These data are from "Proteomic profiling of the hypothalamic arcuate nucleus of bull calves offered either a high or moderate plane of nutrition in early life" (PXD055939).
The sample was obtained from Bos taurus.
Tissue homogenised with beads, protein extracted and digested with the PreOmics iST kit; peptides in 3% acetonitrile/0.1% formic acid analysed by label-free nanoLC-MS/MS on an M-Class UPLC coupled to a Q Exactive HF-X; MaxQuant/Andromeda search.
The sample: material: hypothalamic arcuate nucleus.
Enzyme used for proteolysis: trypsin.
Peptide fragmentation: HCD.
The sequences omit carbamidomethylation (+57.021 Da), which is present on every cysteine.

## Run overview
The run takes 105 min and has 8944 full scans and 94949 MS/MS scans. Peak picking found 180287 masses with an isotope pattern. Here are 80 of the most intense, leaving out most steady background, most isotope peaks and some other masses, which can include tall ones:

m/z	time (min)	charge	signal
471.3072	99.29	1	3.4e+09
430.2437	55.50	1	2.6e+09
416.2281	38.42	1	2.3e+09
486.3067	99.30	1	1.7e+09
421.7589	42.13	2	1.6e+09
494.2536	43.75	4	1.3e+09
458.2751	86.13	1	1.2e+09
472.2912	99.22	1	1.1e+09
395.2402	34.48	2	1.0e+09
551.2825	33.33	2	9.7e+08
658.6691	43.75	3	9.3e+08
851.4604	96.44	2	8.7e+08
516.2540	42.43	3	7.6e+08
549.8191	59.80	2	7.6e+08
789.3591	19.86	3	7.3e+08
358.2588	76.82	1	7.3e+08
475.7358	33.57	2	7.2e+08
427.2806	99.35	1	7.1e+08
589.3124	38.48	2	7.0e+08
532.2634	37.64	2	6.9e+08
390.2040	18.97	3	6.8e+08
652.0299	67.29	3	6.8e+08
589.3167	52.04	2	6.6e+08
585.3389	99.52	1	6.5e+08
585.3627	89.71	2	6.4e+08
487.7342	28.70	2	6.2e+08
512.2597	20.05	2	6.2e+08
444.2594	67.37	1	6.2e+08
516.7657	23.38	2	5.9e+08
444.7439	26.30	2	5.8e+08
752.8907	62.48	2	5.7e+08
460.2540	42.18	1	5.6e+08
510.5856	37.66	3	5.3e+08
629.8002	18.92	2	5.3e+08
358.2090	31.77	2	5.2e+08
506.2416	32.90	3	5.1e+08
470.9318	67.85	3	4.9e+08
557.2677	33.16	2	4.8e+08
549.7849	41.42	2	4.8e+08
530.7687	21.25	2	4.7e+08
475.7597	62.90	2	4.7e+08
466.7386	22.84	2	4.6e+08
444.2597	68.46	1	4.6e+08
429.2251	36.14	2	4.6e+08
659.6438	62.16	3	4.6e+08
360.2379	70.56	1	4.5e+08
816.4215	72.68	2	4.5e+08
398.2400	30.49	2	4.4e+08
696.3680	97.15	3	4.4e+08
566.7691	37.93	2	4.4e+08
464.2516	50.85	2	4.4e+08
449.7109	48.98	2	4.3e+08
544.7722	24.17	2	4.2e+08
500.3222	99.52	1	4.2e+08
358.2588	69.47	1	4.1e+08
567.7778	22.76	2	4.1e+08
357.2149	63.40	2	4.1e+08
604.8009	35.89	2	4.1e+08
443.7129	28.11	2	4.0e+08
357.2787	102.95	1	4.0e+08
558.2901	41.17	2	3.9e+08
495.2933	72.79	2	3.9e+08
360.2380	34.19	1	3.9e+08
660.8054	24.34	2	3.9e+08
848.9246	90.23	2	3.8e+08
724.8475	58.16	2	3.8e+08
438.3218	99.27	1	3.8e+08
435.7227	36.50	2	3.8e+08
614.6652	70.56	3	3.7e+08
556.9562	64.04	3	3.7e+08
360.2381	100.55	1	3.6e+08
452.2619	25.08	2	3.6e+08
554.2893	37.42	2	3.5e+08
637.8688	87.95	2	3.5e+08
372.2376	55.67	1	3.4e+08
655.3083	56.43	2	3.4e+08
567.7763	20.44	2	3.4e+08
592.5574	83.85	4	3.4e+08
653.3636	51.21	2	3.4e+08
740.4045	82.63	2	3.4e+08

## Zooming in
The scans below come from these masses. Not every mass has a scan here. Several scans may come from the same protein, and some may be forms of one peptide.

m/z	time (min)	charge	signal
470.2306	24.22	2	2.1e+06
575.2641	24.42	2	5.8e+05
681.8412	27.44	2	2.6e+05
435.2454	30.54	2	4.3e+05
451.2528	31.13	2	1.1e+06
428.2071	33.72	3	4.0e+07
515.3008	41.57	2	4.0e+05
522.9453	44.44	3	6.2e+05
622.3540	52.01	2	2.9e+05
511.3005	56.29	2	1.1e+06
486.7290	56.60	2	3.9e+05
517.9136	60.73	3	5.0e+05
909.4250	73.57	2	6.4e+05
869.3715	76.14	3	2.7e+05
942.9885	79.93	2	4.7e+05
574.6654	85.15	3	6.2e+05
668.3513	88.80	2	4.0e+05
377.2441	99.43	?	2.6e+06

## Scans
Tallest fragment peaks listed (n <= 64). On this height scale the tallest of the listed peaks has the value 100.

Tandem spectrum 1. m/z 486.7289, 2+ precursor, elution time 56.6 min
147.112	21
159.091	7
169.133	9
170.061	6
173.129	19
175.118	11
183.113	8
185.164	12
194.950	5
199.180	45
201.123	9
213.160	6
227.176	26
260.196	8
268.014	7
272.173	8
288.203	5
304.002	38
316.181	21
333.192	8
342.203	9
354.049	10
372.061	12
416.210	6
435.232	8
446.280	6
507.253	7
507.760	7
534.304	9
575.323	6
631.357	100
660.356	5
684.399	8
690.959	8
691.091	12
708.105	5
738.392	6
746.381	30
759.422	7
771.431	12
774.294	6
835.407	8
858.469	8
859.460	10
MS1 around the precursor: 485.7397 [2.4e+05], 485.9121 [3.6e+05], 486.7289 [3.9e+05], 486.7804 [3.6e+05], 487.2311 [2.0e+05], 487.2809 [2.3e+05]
Candidate peptides: {"M(ox)SYELWK": "90%"}
Source protein: Vacuolar protein sorting-associated protein 33B (VPS33B, Q2HJ18)
Peak identities:
y1	147.11
y2	333.19
y3	446.28
y4	575.32
y5	738.39
imm W	159.09

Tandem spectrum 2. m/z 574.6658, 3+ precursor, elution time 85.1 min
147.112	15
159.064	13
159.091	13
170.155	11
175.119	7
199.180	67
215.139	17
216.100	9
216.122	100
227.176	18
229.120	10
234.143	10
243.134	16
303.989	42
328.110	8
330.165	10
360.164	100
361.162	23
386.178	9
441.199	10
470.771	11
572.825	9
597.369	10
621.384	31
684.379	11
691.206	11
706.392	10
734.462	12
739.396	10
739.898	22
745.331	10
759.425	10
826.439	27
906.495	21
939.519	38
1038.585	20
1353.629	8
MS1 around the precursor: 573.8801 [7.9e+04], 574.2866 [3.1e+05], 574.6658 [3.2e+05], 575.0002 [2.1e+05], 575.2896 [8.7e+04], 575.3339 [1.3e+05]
Candidate peptides: {"LIQSELVLNDLHLSK": "99%"}
Source protein: Thyroid hormone receptor interactor 11 (TRIP11, A0A3Q1MQ84)
Peak identities:
y1	147.11
y2	234.14
y5	597.37
y7	826.44
y8	939.52
y9	1038.59
b2	227.18
b6	684.38
y13-H2O 2+	739.40
y13-NH3 2+	739.90
a2	199.18
internal SEL	330.17

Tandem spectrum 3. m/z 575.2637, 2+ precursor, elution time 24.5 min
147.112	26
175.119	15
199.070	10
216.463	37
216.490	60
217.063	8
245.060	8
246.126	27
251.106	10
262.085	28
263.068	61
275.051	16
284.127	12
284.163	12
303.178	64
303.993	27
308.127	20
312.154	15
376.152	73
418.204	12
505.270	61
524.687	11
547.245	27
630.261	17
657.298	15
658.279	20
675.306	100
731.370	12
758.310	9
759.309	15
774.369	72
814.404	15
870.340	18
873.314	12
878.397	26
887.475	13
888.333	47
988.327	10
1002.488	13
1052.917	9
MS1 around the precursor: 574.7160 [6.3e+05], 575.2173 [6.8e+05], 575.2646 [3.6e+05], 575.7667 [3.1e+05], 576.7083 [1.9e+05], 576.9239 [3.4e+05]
Candidate peptides: {"M(ox)DLVQEDQR": "99%"}
Source protein: Ras-related GTP-binding protein A (RRAGA, Q3SX43)
Peak identities:
y1	175.12
y2	303.18
y3	418.20
y4	547.25
y5	675.31
y6	774.37
y8	1002.49
b2	263.07
b3	376.15
y5-H2O	657.30
y5-NH3	658.28
b2-CH4SO	199.07
b2-H2O	245.06
b3-CH4SO	312.15

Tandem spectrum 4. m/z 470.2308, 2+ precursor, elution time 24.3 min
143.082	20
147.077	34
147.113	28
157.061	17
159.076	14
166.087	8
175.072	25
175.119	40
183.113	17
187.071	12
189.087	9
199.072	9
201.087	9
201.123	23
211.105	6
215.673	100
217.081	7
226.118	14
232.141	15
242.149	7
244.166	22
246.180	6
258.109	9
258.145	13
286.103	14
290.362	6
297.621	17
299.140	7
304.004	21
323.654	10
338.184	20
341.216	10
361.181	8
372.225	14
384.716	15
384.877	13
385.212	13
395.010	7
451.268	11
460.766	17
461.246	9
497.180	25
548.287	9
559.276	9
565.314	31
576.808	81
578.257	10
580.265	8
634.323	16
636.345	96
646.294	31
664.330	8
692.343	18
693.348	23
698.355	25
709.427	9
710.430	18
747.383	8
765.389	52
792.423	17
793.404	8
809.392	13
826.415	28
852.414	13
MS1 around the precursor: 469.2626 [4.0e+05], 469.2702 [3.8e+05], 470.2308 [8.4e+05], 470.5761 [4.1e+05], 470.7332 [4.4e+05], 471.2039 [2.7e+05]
Candidate peptides: {"SSEANLYR": "99%"}
Source protein: Cathelicidin-3 (CATHL3, P19661) (or a close relative)
Peak identities:
y1	175.12
y2	338.18
y3	451.27
y4	565.31
y5	636.35
y6	765.39
y7	852.41
b2	175.07
y4-NH3	548.29
y6-H2O	747.38
b2-H2O	157.06
b3-H2O	286.10
a2	147.08

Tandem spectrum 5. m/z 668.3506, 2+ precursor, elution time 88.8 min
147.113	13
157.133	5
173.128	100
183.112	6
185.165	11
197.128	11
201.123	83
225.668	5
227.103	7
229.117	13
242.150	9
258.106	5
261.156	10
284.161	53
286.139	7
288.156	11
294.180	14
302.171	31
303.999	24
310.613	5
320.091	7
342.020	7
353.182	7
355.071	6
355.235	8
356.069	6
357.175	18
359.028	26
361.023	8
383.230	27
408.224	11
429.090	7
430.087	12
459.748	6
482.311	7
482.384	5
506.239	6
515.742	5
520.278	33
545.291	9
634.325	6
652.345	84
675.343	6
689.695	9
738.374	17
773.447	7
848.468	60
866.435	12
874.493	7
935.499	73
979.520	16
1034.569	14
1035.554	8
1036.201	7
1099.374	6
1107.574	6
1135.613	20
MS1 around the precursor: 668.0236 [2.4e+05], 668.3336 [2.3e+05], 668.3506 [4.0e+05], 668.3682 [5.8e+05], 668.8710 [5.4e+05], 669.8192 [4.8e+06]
Candidate peptides: {"DLQLQAFPEFK": "99%"}
Source protein: Rho guanine nucleotide exchange factor 37 (ARHGEF37, F1MJ96)
Peak identities:
y1	147.11
y2	294.18
y4	520.28
y6	738.37
y7	866.44
y8	979.52
y9	1107.57
b2	229.12
b3	357.18
y9-H2O 2+	545.29
a2	201.12
internal LQL	355.24
Probable co-eluting peptide: SITVSPVPFFNK (2+, m/z 668.37): y2 261.16, b3 302.17, y3 408.22, y5 652.35, y8 935.50, y10 1135.61

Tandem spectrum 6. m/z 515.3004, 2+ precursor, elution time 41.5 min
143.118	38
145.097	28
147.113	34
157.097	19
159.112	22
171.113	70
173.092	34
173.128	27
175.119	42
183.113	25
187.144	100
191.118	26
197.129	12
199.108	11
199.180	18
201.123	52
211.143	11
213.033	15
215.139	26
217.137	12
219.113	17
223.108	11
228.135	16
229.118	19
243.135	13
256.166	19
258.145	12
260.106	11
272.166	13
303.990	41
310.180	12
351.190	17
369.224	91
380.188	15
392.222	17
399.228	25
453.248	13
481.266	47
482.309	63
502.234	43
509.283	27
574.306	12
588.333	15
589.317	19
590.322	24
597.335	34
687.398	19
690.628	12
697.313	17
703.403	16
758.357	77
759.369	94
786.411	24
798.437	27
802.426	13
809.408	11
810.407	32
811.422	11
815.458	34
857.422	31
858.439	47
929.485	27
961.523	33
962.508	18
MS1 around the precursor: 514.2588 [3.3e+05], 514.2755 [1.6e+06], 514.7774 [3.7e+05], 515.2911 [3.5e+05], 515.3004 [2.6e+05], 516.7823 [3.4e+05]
Candidate peptides: {"TIQVLQAEK": "99%"}
Source protein: Thyroid hormone receptor interactor 11 (TRIP11, A0A3Q1MQ84)
Peak identities:
y1	147.11
y5	588.33
y6	687.40
y7	815.46
b2	215.14
y2-H2O	258.15
y7-NH3	798.44
y7-H2O 2+	399.23
b2-H2O	197.13
a2	187.14

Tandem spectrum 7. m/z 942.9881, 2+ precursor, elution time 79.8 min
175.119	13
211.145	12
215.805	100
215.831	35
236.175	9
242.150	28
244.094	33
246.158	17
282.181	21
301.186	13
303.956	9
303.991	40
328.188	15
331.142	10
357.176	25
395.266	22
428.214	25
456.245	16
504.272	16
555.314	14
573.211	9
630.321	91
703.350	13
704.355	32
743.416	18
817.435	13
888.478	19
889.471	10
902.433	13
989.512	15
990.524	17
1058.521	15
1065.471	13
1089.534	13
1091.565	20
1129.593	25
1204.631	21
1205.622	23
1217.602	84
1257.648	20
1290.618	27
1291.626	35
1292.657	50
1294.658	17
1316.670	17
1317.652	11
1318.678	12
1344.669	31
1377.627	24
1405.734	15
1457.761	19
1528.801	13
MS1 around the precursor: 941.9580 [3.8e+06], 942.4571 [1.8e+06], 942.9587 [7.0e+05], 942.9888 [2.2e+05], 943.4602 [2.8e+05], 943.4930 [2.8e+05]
Candidate peptides: {"DQLALSQADSLLPSEAAR": "99%"}
Source protein: Translocase of inner mitochondrial membrane 29 (TIMM29, G3N3L6)
Peak identities:
y1	175.12
y2	246.16
y6	630.32
y11	1129.59
y12	1257.65
y13	1344.67
y14	1457.76
y15	1528.80
b2	244.09
b3	357.18
b4	428.21

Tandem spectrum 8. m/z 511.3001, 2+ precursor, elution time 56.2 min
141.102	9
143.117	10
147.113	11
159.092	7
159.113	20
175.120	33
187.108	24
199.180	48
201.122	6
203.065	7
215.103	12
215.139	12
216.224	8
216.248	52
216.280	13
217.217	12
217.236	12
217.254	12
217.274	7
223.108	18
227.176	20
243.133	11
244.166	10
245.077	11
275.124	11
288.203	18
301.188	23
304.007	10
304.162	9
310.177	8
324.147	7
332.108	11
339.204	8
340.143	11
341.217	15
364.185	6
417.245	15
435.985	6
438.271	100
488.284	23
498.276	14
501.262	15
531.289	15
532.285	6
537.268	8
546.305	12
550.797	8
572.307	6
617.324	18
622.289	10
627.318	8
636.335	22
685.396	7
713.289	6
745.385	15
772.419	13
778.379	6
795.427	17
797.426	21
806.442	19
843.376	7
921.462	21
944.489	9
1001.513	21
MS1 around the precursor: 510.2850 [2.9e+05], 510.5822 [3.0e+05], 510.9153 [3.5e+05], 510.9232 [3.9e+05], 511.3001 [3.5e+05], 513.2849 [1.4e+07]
Candidate peptides: {"LLELDPPPK": "95%"}
Source protein: Cathelicidin-3 (CATHL3, P19661) (or a close relative)
Peak identities:
y1	147.11
y2	244.17
y3	341.22
y4	438.27
y7	795.43
b2	227.18
a2	199.18
Probable co-eluting peptide: VGGHAAEYGAEALER (3+, m/z 510.58): y1 175.12, y2 304.16, y3 417.25, y4 488.28, y5 617.32, y7 745.39

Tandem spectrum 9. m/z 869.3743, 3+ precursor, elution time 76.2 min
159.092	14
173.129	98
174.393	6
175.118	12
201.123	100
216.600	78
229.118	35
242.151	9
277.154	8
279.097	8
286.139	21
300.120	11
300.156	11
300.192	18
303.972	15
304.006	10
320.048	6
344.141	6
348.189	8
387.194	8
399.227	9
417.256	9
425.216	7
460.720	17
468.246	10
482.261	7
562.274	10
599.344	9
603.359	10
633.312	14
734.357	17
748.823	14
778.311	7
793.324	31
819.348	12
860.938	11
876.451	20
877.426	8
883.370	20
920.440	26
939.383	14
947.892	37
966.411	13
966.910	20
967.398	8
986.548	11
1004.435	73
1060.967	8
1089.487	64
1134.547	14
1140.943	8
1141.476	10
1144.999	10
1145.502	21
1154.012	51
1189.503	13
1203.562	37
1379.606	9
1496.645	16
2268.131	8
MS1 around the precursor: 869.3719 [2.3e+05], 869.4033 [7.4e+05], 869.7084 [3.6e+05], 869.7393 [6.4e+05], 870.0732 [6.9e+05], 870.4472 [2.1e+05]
Candidate peptides: {"VEPSDFSEDSDYDSIWTAHSYR": "90%"}
Source protein: Rho guanine nucleotide exchange factor 7 (ARHGEF7, F1MBM9)
Peak identities:
y1	175.12
y3	425.22
y4	562.27
y5	633.31
y6	734.36
y7	920.44
y7 2+	460.72
y16 2+	966.41
y20 2+	1189.50
b2	229.12
y12-NH3	1496.65
y12-NH3 2+	748.82
a2	201.12
internal PSD	300.12
imm W	159.09
y16 2+ M+1	966.91

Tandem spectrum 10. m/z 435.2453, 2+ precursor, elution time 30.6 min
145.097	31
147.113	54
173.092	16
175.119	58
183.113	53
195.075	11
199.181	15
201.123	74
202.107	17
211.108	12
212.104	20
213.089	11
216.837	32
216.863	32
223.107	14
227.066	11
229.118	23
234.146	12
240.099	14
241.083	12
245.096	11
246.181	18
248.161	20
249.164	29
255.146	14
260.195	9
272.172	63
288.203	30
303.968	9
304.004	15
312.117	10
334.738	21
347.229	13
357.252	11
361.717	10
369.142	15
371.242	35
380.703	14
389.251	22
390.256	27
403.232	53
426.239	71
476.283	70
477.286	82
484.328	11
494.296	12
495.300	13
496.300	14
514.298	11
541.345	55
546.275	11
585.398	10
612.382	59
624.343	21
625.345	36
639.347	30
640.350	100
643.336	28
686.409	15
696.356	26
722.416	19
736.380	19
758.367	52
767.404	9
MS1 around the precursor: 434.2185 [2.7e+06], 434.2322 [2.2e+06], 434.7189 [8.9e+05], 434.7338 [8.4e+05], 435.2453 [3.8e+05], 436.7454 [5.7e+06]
Candidate peptides: {"QEAGLVPR": "99%"}
Source protein: Rho guanine nucleotide exchange factor 37 (ARHGEF37, F1MJ96)
Peak identities:
y1	175.12
y2	272.17
y3	371.24
y4	484.33
y5	541.35
y6	612.38
y2-NH3	255.15
b2-H2O	240.10
b2-NH3	241.08
b3-NH3	312.12
b4-NH3	369.14
p-H2O 2+	426.24

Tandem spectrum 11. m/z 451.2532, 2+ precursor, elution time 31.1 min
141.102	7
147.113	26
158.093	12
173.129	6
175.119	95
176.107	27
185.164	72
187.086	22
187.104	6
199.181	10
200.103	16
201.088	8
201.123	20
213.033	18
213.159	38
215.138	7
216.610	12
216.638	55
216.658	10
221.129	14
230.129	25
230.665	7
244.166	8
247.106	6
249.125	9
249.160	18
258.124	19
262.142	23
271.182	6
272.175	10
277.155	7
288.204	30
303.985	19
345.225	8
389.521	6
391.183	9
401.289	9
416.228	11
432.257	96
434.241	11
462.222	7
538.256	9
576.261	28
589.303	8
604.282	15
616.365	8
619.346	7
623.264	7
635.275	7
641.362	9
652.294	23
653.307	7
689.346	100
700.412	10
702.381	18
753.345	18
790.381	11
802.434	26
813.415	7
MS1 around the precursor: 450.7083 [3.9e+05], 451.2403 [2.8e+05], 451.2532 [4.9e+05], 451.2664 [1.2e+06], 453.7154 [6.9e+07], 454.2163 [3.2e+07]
Candidate peptides: {"VLLNAEDK": "99%"}
Source protein: Vacuolar protein sorting-associated protein 33B (VPS33B, Q2HJ18)
Peak identities:
y1	147.11
y2	262.14
y3	391.18
y4	462.22
y5	576.26
y6	689.35
y7	802.43
b2	213.16
a2	185.16

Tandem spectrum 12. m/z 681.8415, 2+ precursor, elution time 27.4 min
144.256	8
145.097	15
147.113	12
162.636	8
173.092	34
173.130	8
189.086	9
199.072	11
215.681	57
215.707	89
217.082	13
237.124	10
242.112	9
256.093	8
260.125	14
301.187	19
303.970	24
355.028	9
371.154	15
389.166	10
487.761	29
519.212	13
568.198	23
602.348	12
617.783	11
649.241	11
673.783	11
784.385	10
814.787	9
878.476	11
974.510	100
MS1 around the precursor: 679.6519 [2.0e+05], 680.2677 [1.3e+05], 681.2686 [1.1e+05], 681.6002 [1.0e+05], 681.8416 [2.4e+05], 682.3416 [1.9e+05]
Candidate peptides: {"TASEPSTSPSASLK": "90%"}
Source protein: Integrator complex subunit 12 (INTS12, Q32LL5)
Peak identities:
y1	147.11
y6	602.35
y10	974.51
y10 2+	487.76
b2	173.09
b3	260.13
b4	389.17
b3-H2O	242.11
b4-H2O	371.15
a2	145.10
internal ST	189.09
internal SE-H2O	199.07
internal SE	217.08

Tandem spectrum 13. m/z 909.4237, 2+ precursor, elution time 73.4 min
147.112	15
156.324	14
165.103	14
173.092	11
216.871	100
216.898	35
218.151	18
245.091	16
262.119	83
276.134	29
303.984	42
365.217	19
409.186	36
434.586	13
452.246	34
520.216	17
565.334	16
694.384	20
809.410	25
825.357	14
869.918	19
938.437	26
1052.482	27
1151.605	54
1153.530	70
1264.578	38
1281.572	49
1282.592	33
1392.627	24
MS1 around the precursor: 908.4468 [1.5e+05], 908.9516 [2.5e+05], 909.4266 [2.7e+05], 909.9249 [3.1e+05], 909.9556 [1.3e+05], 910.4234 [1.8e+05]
Candidate peptides: {"FNFQQTNEDELSFAK": "99%"}
Source protein: Rho guanine nucleotide exchange factor 7 (ARHGEF7, F1MBM9)
Peak identities:
y1	147.11
y2	218.15
y3	365.22
y4	452.25
y5	565.33
y6	694.38
y7	809.41
y8	938.44
y9	1052.48
y10	1153.53
y11	1281.57
b2	262.12
b3	409.19
y11-NH3	1264.58
y12-NH3	1392.63
b2-NH3	245.09
b4-NH3	520.22
internal FQ	276.13

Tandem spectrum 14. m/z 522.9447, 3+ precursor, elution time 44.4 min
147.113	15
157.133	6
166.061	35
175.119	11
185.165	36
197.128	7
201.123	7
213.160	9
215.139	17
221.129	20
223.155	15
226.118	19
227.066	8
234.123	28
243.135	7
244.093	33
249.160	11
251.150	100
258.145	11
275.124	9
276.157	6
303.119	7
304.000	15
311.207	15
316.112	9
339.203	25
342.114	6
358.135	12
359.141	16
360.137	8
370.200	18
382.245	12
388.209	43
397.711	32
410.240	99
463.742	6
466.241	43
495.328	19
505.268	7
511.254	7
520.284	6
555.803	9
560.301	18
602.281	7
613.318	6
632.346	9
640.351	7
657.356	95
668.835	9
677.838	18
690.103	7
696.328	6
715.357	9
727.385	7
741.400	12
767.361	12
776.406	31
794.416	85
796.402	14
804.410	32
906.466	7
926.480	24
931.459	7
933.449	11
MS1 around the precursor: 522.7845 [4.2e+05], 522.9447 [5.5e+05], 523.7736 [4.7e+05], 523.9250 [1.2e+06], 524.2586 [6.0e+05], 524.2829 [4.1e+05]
Candidate peptides: {"LVEDALGQTSHQLR": "90%"}
Source protein: Rho guanine nucleotide exchange factor 37 (ARHGEF37, F1MJ96)
Peak identities:
y1	175.12
y5	640.35
y6	741.40
y8	926.48
y8 2+	463.74
y9 2+	520.28
y10 2+	555.80
y11 2+	613.32
y12 2+	677.84
b2	213.16
y12-H2O 2+	668.84
a2	185.17

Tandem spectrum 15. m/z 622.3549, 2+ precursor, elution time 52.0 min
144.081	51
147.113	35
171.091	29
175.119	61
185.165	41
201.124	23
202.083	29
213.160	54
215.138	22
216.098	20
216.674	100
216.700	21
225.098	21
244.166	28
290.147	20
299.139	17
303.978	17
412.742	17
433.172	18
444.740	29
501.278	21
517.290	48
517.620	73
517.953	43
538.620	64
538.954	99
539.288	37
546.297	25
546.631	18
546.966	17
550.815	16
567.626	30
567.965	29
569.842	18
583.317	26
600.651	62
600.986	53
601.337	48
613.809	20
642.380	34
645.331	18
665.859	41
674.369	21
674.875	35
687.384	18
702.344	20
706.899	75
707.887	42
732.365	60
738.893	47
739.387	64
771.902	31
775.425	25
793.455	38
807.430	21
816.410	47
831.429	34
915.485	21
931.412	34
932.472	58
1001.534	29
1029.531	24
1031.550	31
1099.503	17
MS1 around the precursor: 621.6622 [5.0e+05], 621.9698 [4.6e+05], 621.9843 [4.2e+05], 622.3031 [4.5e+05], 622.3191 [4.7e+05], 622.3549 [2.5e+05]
Candidate peptides: {"VLVTVSGVEGGAR": "99%"}
Source protein: Family with sequence similarity 185 member A (FAM185A, G3MX48)
Peak identities:
y1	175.12
y7	645.33
y8	732.37
y9	831.43
y10	932.47
y11	1031.55
b2	213.16
a2	185.17

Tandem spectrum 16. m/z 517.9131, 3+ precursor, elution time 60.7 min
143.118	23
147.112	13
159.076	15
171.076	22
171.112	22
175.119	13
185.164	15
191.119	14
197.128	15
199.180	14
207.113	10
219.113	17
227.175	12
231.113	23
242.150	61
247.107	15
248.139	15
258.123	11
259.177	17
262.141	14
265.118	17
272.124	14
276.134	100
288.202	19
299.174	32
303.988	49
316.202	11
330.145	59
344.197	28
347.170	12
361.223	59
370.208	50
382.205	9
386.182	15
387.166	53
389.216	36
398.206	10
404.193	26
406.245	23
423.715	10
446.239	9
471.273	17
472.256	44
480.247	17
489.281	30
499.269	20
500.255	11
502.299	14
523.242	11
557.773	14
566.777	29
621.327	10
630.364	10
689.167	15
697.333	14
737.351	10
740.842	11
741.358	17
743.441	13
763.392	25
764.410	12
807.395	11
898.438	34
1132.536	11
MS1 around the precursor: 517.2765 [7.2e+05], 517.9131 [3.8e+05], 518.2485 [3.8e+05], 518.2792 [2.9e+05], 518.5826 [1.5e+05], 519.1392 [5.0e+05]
Candidate peptides: {"ASFNPHGMSTFIDK": "90%"}
Source protein: Paraoxonase (PON3, Q1JQD3)
Peak identities:
y1	147.11
y2	262.14
y8	898.44
y10	1132.54
y10 2+	566.78
y12 2+	697.33
y13 2+	740.84
b2	159.08
y6-NH3 2+	347.17
y10-H2O 2+	557.77

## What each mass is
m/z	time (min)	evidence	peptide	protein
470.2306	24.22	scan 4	SSEANLYR	CATHL3 (or a close relative)
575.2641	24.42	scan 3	M(ox)DLVQEDQR	RRAGA
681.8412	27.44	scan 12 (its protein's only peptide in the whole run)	TASEPSTSPSASLK	INTS12 (rests on one peptide)
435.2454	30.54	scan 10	QEAGLVPR	ARHGEF37
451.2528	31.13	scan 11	VLLNAEDK	VPS33B
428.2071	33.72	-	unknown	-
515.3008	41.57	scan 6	TIQVLQAEK	TRIP11
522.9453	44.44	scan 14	LVEDALGQTSHQLR	ARHGEF37
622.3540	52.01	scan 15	VLVTVSGVEGGAR	FAM185A
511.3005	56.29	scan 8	LLELDPPPK	CATHL3 (or a close relative)
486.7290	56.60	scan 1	M(ox)SYELWK	VPS33B
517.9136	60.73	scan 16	ASFNPHGMSTFIDK	PON3
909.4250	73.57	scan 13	FNFQQTNEDELSFAK	ARHGEF7
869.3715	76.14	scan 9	VEPSDFSEDSDYDSIWTAHSYR	ARHGEF7
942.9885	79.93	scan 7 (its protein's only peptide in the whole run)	DQLALSQADSLLPSEAAR	TIMM29 (rests on one peptide)
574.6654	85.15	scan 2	LIQSELVLNDLHLSK	TRIP11
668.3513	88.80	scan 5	DLQLQAFPEFK	ARHGEF37
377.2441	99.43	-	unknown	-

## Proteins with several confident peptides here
- Scans 1 and 11: 2 peptides of Vacuolar protein sorting-associated protein 33B (VPS33B, Q2HJ18). These scans cover residues 202-208 and 277-284 of its 617 residues.
- Scans 2 and 6: 2 peptides of Thyroid hormone receptor interactor 11 (TRIP11, A0A3Q1MQ84). These scans cover residues 293-301 and 563-577 of its 1975 residues.
- Scans 4 and 8: 2 peptides of Cathelicidin-3 (CATHL3, P19661). These scans cover residues 49-65 of its 190 residues. Each could also come from a close relative.
- Scans 5, 10 and 14: 3 peptides of Rho guanine nucleotide exchange factor 37 (ARHGEF37, F1MJ96). These scans cover residues 256-263, 326-336 and 459-472 of its 670 residues.
- Scans 9 and 13: 2 peptides of Rho guanine nucleotide exchange factor 7 (ARHGEF7, F1MBM9). These scans cover residues 172-186 and 744-765 of its 862 residues.